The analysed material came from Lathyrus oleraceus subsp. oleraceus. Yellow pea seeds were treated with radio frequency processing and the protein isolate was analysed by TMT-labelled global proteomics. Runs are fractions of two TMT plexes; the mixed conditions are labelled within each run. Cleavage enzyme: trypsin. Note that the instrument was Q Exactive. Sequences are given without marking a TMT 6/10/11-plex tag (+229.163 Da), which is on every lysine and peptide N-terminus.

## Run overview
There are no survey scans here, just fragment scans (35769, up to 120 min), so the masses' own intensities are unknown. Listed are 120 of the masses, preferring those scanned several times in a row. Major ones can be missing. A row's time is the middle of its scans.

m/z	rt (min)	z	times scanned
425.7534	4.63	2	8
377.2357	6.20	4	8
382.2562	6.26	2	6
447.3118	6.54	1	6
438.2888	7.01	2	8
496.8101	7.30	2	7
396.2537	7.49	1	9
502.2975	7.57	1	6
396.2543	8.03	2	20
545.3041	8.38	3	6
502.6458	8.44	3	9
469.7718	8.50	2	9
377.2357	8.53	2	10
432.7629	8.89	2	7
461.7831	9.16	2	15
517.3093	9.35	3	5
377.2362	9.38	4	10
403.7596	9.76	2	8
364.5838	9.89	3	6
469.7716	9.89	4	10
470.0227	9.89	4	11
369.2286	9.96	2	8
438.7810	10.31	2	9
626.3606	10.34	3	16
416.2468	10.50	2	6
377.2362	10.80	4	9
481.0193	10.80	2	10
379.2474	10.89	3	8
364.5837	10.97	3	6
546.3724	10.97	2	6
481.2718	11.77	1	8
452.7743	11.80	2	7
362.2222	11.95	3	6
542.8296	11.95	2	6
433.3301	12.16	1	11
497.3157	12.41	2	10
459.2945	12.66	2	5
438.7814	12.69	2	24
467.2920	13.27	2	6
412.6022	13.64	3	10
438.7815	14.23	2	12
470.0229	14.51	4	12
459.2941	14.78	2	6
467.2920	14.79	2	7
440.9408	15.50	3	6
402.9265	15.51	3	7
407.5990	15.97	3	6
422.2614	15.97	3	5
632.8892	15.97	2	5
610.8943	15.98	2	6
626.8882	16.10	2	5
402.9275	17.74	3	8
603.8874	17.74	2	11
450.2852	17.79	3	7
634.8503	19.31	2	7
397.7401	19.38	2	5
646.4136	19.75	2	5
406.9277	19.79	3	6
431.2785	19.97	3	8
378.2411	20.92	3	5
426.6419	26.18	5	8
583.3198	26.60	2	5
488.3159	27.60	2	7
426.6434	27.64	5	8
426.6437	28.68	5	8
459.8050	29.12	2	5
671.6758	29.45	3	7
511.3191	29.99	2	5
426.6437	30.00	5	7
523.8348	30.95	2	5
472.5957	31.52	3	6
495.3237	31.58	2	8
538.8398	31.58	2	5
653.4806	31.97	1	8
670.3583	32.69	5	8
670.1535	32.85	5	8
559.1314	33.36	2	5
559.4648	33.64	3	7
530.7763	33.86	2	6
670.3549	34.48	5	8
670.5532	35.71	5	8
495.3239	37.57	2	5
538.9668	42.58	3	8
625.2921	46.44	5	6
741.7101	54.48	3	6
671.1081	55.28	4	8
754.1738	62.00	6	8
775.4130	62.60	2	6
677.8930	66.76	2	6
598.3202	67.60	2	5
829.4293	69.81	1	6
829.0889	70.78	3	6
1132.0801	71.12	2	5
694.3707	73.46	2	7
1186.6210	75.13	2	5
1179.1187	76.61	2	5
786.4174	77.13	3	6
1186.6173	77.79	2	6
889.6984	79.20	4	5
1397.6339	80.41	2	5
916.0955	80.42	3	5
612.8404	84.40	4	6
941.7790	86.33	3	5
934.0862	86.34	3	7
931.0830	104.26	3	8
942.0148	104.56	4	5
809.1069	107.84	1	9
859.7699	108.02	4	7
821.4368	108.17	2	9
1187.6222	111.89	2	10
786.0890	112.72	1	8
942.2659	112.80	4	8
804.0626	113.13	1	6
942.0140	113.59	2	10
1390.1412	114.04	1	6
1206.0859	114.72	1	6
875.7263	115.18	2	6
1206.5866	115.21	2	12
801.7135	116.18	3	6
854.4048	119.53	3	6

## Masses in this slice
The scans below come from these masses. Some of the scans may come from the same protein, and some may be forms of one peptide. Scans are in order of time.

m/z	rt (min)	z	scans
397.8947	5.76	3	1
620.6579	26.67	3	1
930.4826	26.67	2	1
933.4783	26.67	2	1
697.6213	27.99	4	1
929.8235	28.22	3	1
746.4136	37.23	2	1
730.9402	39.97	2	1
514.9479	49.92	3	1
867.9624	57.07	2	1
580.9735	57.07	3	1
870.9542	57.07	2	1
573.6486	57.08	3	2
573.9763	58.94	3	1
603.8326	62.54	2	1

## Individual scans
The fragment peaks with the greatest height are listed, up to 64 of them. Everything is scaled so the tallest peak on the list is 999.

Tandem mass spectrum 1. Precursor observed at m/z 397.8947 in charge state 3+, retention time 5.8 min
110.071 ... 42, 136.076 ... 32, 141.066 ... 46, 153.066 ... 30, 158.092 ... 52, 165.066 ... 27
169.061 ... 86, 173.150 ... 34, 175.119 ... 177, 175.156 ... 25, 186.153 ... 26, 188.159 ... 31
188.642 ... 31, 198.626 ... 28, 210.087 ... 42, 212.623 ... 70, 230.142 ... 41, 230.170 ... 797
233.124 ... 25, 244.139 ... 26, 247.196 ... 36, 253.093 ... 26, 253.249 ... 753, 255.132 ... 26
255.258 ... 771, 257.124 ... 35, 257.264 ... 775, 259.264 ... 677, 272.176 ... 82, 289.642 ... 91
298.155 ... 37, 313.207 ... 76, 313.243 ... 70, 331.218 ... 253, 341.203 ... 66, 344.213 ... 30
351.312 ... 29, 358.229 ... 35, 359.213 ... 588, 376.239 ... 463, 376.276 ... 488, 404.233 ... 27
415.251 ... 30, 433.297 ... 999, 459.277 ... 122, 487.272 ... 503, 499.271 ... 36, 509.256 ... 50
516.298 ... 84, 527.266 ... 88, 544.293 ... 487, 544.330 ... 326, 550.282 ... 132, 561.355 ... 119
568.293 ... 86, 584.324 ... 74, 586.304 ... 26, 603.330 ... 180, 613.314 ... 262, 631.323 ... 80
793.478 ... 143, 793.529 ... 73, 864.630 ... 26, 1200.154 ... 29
What it could be:
- EQGSQGK (99%)
Source protein: Convicilin (cvc, Q9M3X6)
Identified fragments: 188.642 -> y1++; 230.170 -> tag ion; 331.218 -> a1; 359.213 -> b1; 376.276 -> y1; 433.297 -> y2; 459.277 -> a2; 487.272 -> b2; 516.298 -> a3; 527.266 -> b3-NH3; 544.293 -> b3; 544.330 -> y3-NH3; 561.355 -> y3; 603.330 -> a4; 613.314 -> b4-H2O; 631.323 -> b4

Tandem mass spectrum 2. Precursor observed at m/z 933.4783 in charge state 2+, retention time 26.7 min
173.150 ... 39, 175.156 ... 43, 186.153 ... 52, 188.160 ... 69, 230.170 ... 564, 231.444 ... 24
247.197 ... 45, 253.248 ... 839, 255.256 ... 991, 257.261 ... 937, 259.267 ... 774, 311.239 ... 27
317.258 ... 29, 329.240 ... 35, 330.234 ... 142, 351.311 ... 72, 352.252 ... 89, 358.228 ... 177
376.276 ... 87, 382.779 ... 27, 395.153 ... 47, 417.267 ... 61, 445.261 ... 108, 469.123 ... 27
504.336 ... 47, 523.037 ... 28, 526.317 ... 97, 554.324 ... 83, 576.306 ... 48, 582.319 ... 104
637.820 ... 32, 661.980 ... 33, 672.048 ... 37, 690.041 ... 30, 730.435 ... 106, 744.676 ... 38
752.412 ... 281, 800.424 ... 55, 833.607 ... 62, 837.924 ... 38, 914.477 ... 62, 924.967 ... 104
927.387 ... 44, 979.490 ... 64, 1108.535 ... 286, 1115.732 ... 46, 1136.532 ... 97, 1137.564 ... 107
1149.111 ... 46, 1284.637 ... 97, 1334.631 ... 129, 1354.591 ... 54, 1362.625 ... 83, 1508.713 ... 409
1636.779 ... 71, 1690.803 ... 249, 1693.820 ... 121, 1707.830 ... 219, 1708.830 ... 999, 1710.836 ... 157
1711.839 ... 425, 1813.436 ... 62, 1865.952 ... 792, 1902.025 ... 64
What it could be:
- QSHFANAEPEQK + a sodium ion in place of a proton (+21.982 Da) (site open) (90%)
Source protein: Convicilin (cvc, Q9M3X6)
Identified fragments: 230.170 -> tag ion; 330.234 -> a1; 358.228 -> b1; 376.276 -> y1; 417.267 -> a2; 445.261 -> b2; 504.336 -> y2; 554.324 -> a3; 582.319 -> b3; 730.435 -> y4; 800.424 -> b5; 914.477 -> b6; 924.967 -> precursor-NH3++; 1108.535 -> a8; 1136.532 -> b8; 1137.564 -> y8; 1284.637 -> y9; 1334.631 -> a10; 1362.625 -> b10; 1508.713 -> y11; 1865.952 -> precursor

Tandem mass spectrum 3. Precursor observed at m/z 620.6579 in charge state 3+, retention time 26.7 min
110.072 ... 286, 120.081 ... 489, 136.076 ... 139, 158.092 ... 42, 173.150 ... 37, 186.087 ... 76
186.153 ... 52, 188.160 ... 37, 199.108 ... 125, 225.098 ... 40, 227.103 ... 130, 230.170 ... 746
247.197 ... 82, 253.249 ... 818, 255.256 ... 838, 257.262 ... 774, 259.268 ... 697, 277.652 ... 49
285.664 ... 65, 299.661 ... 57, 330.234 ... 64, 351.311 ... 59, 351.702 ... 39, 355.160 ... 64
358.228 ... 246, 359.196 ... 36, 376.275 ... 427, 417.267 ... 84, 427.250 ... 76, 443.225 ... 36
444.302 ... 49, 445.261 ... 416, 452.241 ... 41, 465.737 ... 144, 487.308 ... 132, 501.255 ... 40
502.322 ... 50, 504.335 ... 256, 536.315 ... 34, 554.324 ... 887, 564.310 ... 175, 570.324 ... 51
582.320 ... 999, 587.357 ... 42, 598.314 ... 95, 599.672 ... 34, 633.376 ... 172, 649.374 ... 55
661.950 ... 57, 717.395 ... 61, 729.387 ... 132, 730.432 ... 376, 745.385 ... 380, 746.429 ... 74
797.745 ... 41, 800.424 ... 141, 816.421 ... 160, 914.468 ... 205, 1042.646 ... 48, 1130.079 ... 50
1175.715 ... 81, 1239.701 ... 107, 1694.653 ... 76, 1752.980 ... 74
What it could be: unidentified

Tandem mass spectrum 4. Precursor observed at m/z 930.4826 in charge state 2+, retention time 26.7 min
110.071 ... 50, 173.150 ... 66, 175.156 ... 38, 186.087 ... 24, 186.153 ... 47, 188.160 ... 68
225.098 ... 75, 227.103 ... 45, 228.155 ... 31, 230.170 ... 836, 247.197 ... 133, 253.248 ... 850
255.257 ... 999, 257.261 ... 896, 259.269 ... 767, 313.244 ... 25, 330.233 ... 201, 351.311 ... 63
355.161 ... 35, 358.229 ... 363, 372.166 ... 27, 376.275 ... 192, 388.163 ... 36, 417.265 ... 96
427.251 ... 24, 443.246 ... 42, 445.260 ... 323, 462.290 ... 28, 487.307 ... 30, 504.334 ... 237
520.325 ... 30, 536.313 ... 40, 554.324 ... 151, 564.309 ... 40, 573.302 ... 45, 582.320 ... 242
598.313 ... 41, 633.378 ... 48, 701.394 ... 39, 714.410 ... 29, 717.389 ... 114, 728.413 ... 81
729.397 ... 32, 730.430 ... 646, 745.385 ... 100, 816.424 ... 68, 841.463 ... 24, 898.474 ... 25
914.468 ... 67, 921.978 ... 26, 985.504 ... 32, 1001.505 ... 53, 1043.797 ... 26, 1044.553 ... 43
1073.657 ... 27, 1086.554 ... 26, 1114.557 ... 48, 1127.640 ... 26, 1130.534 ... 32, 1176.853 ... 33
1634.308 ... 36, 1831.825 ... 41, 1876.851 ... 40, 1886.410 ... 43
What it could be: unidentified

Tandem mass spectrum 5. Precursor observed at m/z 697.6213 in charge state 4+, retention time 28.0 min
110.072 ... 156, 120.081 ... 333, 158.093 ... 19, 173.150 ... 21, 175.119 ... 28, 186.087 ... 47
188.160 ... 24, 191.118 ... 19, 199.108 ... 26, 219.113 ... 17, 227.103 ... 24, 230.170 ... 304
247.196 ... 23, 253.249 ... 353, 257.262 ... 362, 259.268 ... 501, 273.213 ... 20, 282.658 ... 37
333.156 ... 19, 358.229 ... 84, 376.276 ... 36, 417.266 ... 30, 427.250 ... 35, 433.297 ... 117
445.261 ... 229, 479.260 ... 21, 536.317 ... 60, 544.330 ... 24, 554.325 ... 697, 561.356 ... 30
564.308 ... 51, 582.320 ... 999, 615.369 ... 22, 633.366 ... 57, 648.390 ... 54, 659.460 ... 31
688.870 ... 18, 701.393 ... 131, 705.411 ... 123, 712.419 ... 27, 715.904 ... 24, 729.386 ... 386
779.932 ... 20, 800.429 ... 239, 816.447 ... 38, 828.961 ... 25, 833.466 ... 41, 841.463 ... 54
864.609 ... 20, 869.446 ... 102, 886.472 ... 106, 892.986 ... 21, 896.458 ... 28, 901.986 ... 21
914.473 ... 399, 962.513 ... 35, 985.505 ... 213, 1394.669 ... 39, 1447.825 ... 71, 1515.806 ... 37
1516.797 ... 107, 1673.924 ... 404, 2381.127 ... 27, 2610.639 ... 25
Compared with scan 1, this peptide measures about 1595.79 Da heavier. The peaks in common include scan 1's y1, y2 and y3.
What it could be:
- QSHFANAEPEQKEQGSQGK (99%)
Source protein: Convicilin (cvc, Q9M3X6)
Identified fragments: 110.072 -> imm H; 120.081 -> imm F; 158.093 -> internal AN-CO; 186.087 -> internal AN; 191.118 -> internal FA-CO; 199.108 -> internal EP-CO; 219.113 -> internal FA; 227.103 -> internal EP; 230.170 -> tag ion; 282.658 -> b3-H2O++; 333.156 -> internal FAN; 358.229 -> b1; 376.276 -> y1; 417.266 -> a2; 427.250 -> b2-H2O; 433.297 -> y2; 445.261 -> b2; 544.330 -> y3-NH3; 554.325 -> a3; 561.356 -> y3; 564.308 -> b3-H2O; 582.320 -> b3; 615.369 -> internal EQK; 648.390 -> y4; 701.393 -> a4; 705.411 -> y5; 712.419 -> internal PEQK; 715.904 -> y9-NH3++; 729.386 -> b4; 779.932 -> y10-H2O++; 800.429 -> b5; 816.447 -> y6-NH3; 833.466 -> y6; 841.463 -> internal PEQKE; 886.472 -> a6; 892.986 -> y12-H2O++; 896.458 -> b6-H2O; 901.986 -> y12++; 914.473 -> b6; 962.513 -> y7; 985.505 -> b7; 1447.825 -> y9; 1673.924 -> y11

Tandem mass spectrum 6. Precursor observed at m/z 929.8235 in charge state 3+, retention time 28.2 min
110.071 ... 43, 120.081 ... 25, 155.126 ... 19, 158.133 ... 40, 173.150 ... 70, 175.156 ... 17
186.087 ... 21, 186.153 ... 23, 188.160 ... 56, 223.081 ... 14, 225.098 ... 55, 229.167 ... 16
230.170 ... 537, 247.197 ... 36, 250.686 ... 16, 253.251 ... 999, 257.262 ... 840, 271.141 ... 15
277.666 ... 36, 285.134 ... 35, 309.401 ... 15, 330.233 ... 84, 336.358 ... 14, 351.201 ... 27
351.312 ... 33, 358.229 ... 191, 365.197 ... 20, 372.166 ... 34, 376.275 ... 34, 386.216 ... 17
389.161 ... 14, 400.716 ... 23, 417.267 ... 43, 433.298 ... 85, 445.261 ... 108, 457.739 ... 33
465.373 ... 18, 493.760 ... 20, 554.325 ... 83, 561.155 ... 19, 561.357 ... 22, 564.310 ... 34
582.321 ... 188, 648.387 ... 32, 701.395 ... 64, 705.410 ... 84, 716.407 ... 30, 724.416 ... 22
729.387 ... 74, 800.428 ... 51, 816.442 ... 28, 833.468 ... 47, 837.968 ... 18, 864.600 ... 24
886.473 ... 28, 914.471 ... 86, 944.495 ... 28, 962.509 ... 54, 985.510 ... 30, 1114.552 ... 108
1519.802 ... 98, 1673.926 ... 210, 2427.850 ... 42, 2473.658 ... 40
Same neutral mass as scan 5, in a different charge state and at about the same time. The peaks in common include that scan's y1, y2, y3, y4, y5, y6, y7 and y11.
What it could be:
- QSHFANAEPEQKEQGSQGK (99%)
Source protein: Convicilin (cvc, Q9M3X6)
Identified fragments: 110.071 -> imm H; 120.081 -> imm F; 230.170 -> tag ion; 330.233 -> a1; 358.229 -> b1; 365.197 -> b4++; 372.166 -> internal SHF; 376.275 -> y1; 400.716 -> b5++; 417.267 -> a2; 433.298 -> y2; 445.261 -> b2; 457.739 -> b6++; 554.325 -> a3; 561.357 -> y3; 564.310 -> b3-H2O; 582.321 -> b3; 648.387 -> y4; 701.395 -> a4; 705.410 -> y5; 724.416 -> y9++; 729.387 -> b4; 800.428 -> b5; 816.442 -> y6-NH3; 833.468 -> y6; 886.473 -> a6; 914.471 -> b6; 944.495 -> y7-H2O; 962.509 -> y7; 985.510 -> b7; 1114.552 -> b8; 1673.926 -> y11

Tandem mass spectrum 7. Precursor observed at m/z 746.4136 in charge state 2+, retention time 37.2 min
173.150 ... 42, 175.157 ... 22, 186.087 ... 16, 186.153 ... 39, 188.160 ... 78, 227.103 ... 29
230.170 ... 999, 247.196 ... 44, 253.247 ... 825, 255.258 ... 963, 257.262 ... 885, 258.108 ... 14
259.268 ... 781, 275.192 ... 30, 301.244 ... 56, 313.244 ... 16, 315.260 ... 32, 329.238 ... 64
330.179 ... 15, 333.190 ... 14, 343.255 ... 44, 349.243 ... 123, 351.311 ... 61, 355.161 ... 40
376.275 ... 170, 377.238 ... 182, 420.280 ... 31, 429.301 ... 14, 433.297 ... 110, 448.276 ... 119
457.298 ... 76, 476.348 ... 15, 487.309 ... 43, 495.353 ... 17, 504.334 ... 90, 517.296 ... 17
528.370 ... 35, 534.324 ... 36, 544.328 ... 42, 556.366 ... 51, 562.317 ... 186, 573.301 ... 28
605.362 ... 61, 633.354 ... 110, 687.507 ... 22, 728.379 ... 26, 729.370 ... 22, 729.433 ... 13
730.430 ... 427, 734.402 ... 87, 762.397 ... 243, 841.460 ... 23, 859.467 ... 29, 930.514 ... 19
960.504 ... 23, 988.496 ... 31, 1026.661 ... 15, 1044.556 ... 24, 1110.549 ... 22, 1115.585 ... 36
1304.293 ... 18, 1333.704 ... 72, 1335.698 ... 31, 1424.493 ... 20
Against scan 2, the neutral mass is about 374.13 Da lighter. Recurring here: that scan's y1, y2 and y4. Moved by the same mass: that scan's b8 to 762.397 (b5 here), b10 to 988.496 (b7 here).
What it could be:
- FANAEPEQK (99%)
Source protein: Convicilin (cvc, Q9M3X6)
Identified fragments: 230.170 -> tag ion; 349.243 -> a1; 355.161 -> internal PEQ; 376.275 -> y1; 377.238 -> b1; 420.280 -> a2; 448.276 -> b2; 487.309 -> y2-NH3; 504.334 -> y2; 534.324 -> a3; 562.317 -> b3; 605.362 -> a4; 633.354 -> b4; 730.430 -> y4; 734.402 -> a5; 762.397 -> b5; 841.460 -> y5-H2O; 930.514 -> y6; 960.504 -> a7; 988.496 -> b7; 1044.556 -> y7; 1115.585 -> y8

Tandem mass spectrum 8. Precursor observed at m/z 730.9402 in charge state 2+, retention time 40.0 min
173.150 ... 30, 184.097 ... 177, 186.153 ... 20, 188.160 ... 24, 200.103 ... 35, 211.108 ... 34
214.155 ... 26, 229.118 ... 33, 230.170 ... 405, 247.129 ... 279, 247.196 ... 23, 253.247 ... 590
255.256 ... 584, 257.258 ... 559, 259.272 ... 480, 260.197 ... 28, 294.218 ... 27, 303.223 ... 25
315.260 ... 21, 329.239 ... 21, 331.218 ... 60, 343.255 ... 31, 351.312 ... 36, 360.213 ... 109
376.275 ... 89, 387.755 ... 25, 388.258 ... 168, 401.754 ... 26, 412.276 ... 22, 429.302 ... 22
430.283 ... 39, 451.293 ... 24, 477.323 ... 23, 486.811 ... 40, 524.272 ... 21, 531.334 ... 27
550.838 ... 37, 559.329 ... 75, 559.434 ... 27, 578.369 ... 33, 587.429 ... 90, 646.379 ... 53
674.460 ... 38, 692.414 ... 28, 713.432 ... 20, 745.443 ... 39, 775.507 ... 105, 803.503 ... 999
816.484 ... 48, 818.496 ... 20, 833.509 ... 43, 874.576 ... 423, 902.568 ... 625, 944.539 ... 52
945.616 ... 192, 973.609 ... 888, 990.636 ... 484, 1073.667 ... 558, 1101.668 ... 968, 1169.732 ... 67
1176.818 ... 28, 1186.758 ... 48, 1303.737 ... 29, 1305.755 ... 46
What it could be:
- TVEPINTTK (90%)
Source protein: Lipoyl-binding domain-containing protein (KIW84_053832, A0A9D5ADS7)
Identified fragments: 230.170 -> tag ion; 303.223 -> a1; 331.218 -> b1; 376.275 -> y1; 412.276 -> b2-H2O; 430.283 -> b2; 477.323 -> y2; 531.334 -> a3; 559.329 -> b3; 578.369 -> y3; 692.414 -> y4

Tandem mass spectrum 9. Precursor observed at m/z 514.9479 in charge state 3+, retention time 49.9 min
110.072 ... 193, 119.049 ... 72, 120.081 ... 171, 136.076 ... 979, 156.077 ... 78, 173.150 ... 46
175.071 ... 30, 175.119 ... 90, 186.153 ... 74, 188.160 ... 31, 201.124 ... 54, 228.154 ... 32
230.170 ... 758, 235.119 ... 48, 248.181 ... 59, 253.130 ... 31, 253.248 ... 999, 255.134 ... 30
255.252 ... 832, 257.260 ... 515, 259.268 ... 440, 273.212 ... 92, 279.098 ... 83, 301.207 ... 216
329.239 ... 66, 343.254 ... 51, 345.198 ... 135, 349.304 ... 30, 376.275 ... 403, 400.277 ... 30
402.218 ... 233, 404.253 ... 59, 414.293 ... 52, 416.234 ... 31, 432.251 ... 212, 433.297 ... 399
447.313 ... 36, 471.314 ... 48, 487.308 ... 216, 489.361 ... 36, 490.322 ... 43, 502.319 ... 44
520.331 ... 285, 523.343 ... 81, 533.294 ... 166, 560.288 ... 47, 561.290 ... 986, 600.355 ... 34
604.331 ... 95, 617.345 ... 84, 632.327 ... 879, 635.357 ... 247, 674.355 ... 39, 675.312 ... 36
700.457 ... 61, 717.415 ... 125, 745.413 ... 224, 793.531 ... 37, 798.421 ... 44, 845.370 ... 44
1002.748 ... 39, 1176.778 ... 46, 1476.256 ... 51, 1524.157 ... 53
What it could be:
- AMEALYDSGK (99%)
Source protein: NADPH-dependent aldo-keto reductase (KIW84_076560, A0A9D4W070)
Identified fragments: 136.076 -> imm Y; 230.170 -> tag ion; 273.212 -> a1; 279.098 -> internal YD; 301.207 -> b1; 376.275 -> y1; 404.253 -> a2; 432.251 -> b2; 433.297 -> y2; 502.319 -> y3-H2O; 520.331 -> y3; 533.294 -> a3; 561.290 -> b3; 604.331 -> a4; 617.345 -> y4-H2O; 632.327 -> b4; 635.357 -> y4; 717.415 -> a5; 745.413 -> b5; 798.421 -> y5

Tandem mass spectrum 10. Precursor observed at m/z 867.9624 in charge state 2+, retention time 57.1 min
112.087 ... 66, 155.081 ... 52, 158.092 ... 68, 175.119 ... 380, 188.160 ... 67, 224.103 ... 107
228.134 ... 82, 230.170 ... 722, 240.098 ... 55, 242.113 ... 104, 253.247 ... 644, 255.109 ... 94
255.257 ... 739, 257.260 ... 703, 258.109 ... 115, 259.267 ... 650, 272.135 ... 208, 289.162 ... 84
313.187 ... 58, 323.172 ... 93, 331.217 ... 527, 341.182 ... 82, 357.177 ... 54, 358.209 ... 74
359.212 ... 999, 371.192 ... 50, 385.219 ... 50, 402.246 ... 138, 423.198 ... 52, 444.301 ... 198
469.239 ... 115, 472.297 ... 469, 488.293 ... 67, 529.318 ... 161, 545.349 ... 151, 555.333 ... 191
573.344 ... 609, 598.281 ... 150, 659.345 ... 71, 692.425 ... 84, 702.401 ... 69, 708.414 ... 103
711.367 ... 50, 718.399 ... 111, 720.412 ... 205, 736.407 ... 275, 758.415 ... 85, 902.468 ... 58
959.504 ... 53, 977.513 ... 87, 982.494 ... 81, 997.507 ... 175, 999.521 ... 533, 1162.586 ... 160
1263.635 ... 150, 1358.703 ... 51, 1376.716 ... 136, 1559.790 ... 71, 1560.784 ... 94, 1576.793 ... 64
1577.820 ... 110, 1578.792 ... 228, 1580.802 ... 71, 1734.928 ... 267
What it could be: none found

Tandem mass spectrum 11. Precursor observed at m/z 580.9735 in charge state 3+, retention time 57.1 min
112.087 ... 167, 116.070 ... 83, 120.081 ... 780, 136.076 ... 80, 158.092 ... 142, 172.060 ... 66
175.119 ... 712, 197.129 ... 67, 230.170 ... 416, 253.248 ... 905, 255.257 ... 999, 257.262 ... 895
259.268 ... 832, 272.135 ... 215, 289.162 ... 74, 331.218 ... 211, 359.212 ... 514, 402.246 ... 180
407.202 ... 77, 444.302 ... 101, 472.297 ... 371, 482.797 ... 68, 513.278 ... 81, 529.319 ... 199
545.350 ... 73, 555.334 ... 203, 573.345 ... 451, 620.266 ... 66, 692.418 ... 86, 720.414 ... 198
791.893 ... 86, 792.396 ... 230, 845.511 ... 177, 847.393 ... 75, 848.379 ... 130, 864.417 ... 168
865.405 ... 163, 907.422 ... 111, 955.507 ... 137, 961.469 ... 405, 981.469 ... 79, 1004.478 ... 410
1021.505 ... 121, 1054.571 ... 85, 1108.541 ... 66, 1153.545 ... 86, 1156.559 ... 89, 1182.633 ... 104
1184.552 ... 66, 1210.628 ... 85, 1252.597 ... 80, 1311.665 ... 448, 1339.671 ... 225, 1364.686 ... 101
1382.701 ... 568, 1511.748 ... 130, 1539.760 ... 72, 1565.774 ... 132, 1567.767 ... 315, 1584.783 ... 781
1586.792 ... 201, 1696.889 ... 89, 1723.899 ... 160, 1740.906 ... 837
What it could be:
- ELTFPGSVQEINR with a sodium ion in place of a proton (+21.982 Da) (unlocalised) (90%)
Source protein: Convicilin (cvc, Q9M3X6)
Identified fragments: 112.087 -> imm R-NH3; 120.081 -> imm F; 158.092 -> y1-NH3; 175.119 -> y1; 230.170 -> tag ion; 272.135 -> y2-NH3; 289.162 -> y2; 331.218 -> a1; 359.212 -> b1; 402.246 -> y3; 444.302 -> a2; 472.297 -> b2; 545.350 -> a3; 555.334 -> b3-H2O; 573.345 -> b3; 620.266 -> internal PGSVQE(+21.98); 692.418 -> a4; 720.414 -> b4; 907.422 -> y8-NH3; 1004.478 -> y9-NH3; 1021.505 -> y9; 1252.597 -> y11-NH3; 1339.671 -> b10; 1364.686 -> y12-H2O; 1382.701 -> y12; 1740.906 -> precursor

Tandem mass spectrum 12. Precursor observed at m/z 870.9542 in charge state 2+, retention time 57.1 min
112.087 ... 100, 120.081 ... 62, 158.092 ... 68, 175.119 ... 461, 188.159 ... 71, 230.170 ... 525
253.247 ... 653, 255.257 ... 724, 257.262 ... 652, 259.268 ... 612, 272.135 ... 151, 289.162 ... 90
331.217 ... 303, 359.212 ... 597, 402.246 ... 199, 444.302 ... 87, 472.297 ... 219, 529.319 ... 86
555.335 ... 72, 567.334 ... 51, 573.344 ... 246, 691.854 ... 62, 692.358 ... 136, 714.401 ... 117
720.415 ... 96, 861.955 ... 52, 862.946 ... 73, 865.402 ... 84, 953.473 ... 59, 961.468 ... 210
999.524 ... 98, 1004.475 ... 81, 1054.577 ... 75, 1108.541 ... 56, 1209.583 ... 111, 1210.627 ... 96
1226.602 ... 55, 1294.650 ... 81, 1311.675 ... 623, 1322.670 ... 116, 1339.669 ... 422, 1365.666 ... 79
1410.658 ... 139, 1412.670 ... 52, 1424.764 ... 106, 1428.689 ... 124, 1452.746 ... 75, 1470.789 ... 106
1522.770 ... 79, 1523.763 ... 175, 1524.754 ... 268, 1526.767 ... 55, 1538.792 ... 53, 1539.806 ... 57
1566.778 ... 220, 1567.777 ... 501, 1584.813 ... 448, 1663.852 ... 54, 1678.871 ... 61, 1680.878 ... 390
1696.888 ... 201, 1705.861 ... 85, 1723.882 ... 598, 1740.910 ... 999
What it could be: not identified

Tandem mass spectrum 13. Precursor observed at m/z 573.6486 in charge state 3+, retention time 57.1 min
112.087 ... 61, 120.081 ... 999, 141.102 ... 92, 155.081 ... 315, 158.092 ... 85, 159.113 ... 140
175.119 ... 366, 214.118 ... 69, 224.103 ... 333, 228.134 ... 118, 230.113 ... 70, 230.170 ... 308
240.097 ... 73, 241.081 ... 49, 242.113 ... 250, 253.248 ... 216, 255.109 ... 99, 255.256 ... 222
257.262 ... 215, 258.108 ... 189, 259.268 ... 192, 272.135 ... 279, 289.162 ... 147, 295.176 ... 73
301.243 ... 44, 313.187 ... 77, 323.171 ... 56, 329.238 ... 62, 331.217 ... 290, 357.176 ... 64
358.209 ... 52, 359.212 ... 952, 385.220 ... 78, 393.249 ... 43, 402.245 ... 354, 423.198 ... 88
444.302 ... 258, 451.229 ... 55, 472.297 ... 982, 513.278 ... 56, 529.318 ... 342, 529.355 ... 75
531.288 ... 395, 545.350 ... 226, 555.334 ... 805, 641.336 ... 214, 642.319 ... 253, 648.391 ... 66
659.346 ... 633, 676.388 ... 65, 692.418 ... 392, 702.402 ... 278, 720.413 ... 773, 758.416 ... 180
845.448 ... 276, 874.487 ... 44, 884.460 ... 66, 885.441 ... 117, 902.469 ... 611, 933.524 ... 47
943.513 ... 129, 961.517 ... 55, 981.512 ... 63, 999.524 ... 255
Against scan 11, this peptide measures about 21.97 Da lighter. Shared peaks include scan 11's b1, b2, b4, y1, y2 and y3. Moved by the same mass: that scan's y9 to 999.524.
What it could be:
- ELTFPGSVQEINR (99%)
Source protein: Convicilin (cvc, Q9M3X6)
Identified fragments: 112.087 -> imm R-NH3; 120.081 -> imm F; 155.081 -> internal PG; 158.092 -> y1-NH3; 175.119 -> y1; 224.103 -> internal PGS-H2O; 228.134 -> internal VQ; 230.113 -> internal QE-CO; 230.170 -> tag ion; 240.097 -> internal QE-H2O; 242.113 -> internal PGS; 258.108 -> internal QE; 272.135 -> y2-NH3; 289.162 -> y2; 331.217 -> a1; 357.176 -> internal VQE; 359.212 -> b1; 385.220 -> y3-NH3; 402.245 -> y3; 444.302 -> a2; 472.297 -> b2; 513.278 -> y4-H2O; 531.288 -> y4; 545.350 -> a3; 555.334 -> b3-H2O; 641.336 -> y5-H2O; 642.319 -> y5-NH3; 659.346 -> y5; 692.418 -> a4; 702.402 -> b4-H2O; 720.413 -> b4; 758.416 -> y6; 845.448 -> y7; 874.487 -> b6; 884.460 -> y8-H2O; 885.441 -> y8-NH3; 902.469 -> y8; 933.524 -> a7; 943.513 -> b7-H2O; 961.517 -> b7; 981.512 -> y9-H2O; 999.524 -> y9

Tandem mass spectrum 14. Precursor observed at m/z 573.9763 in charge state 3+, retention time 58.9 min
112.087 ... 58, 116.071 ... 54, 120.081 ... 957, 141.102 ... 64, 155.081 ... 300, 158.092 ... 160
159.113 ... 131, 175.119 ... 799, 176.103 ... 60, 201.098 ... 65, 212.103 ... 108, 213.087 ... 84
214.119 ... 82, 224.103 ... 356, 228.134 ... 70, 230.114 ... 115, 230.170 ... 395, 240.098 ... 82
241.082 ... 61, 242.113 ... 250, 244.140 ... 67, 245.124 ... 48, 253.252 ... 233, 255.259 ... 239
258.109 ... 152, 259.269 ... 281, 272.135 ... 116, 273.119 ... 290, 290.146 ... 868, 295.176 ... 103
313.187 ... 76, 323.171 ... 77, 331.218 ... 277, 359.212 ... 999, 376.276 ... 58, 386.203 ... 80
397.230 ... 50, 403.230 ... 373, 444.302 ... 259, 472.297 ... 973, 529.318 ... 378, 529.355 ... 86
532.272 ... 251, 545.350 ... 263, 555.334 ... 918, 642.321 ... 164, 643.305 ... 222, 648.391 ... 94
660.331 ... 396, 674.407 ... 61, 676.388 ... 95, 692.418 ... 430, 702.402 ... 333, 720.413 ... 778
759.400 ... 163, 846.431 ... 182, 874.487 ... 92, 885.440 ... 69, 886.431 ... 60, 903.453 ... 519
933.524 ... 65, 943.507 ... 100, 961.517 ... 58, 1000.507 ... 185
Against scan 13, this peptide measures about 0.98 Da heavier. Shared peaks include scan 13's b1, b2, b4, b6, b7 and y1. Shifted by that mass: that scan's y2 to 290.146, y3 to 403.230, y4 to 532.272, y5 to 660.331, y6 to 759.400.
What it could be:
- ELTFPGSVQEIN(+0.98)R (99%)
Source protein: Convicilin (cvc, Q9M3X6)
Identified fragments: 112.087 -> imm R-NH3; 120.081 -> imm F; 155.081 -> internal PG; 158.092 -> y1-NH3; 175.119 -> y1; 224.103 -> internal PGS-H2O; 228.134 -> internal VQ; 230.114 -> internal QE-CO; 230.170 -> tag ion; 240.098 -> internal QE-H2O; 242.113 -> internal PGS; 258.109 -> internal QE; 272.135 -> y2-H2O; 273.119 -> y2-NH3; 290.146 -> y2; 331.218 -> a1; 359.212 -> b1; 386.203 -> y3-NH3; 403.230 -> y3; 444.302 -> a2; 472.297 -> b2; 532.272 -> y4; 545.350 -> a3; 555.334 -> b3-H2O; 642.321 -> y5-H2O; 643.305 -> y5-NH3; 660.331 -> y5; 692.418 -> a4; 702.402 -> b4-H2O; 720.413 -> b4; 759.400 -> y6; 846.431 -> y7; 874.487 -> b6; 885.440 -> y8-H2O; 886.431 -> y8-NH3; 903.453 -> y8; 933.524 -> a7; 943.507 -> b7-H2O; 961.517 -> b7; 1000.507 -> y9

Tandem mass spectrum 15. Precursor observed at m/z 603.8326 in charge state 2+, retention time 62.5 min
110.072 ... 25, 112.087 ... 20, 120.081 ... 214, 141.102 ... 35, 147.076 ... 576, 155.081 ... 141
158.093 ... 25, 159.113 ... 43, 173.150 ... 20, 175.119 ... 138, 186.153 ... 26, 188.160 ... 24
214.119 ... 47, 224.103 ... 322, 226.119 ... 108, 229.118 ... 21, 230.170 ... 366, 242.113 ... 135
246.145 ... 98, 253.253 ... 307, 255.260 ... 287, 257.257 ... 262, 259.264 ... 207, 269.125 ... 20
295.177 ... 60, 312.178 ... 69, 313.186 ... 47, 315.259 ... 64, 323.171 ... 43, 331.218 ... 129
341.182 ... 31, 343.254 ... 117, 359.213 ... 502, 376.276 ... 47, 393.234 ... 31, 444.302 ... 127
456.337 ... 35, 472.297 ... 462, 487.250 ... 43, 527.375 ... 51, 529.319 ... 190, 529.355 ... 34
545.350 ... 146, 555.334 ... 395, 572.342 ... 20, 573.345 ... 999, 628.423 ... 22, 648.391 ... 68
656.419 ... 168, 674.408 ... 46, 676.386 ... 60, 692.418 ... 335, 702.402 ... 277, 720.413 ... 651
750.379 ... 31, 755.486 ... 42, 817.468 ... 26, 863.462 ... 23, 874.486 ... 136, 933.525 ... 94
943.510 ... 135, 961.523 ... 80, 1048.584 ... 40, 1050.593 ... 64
Compared with scan 13, the neutral mass is about 512.27 Da lighter. Recurring here: scan 13's b1, b2, b4, b6 and b7. Moved by the same mass: that scan's y5 to 147.076 (y1 here), y6 to 246.145 (y2 here), y9 to 487.250 (y5 here).
What it could be:
- ELTFPGSVQ (99%)
Source protein: Convicilin (cvc, Q9M3X6)
Identified fragments: 120.081 -> imm F; 147.076 -> y1; 155.081 -> internal PG; 224.103 -> internal PGS-H2O; 229.118 -> y2-NH3; 230.170 -> tag ion; 242.113 -> internal PGS; 246.145 -> y2; 331.218 -> a1; 341.182 -> internal PGSV; 359.213 -> b1; 444.302 -> a2; 472.297 -> b2; 487.250 -> y5; 545.350 -> a3; 555.334 -> b3-H2O; 573.345 -> b3; 692.418 -> a4; 702.402 -> b4-H2O; 720.413 -> b4; 817.468 -> b5; 874.486 -> b6; 933.525 -> a7; 943.510 -> b7-H2O; 961.523 -> b7

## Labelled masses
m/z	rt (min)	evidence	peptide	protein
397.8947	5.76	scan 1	EQGSQGK	cvc
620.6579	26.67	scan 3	unknown	-
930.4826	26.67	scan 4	unknown	-
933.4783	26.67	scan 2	QSHFANAEPEQK plus a sodium ion in place of a proton (+21.982 Da), site not determined	cvc
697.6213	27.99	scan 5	QSHFANAEPEQKEQGSQGK	cvc
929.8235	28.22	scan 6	QSHFANAEPEQKEQGSQGK	cvc
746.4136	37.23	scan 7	FANAEPEQK	cvc
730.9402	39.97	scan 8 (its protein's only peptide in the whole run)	TVEPINTTK	Lipoyl-binding domain-containing protein (A0A9D5ADS7) (rests on one peptide)
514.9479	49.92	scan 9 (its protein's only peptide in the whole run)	AMEALYDSGK	NADPH-dependent aldo-keto reductase (A0A9D4W070) (rests on one peptide)
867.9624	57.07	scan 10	unknown	-
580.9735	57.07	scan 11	ELTFPGSVQEINR with a sodium ion in place of a proton (+21.982 Da); the site is not settled	cvc
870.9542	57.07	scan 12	unknown	-
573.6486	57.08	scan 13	ELTFPGSVQEINR	cvc
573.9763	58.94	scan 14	ELTFPGSVQEIN(+0.98)R	cvc
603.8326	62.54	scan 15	ELTFPGSVQ	cvc

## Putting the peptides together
- Scans 1, 2, 5, 6, 7, 11, 13, 14 and 15: 6 peptides of Convicilin (cvc, Q9M3X6). These scans cover residues 564-576 and 583-601 of its 613 residues.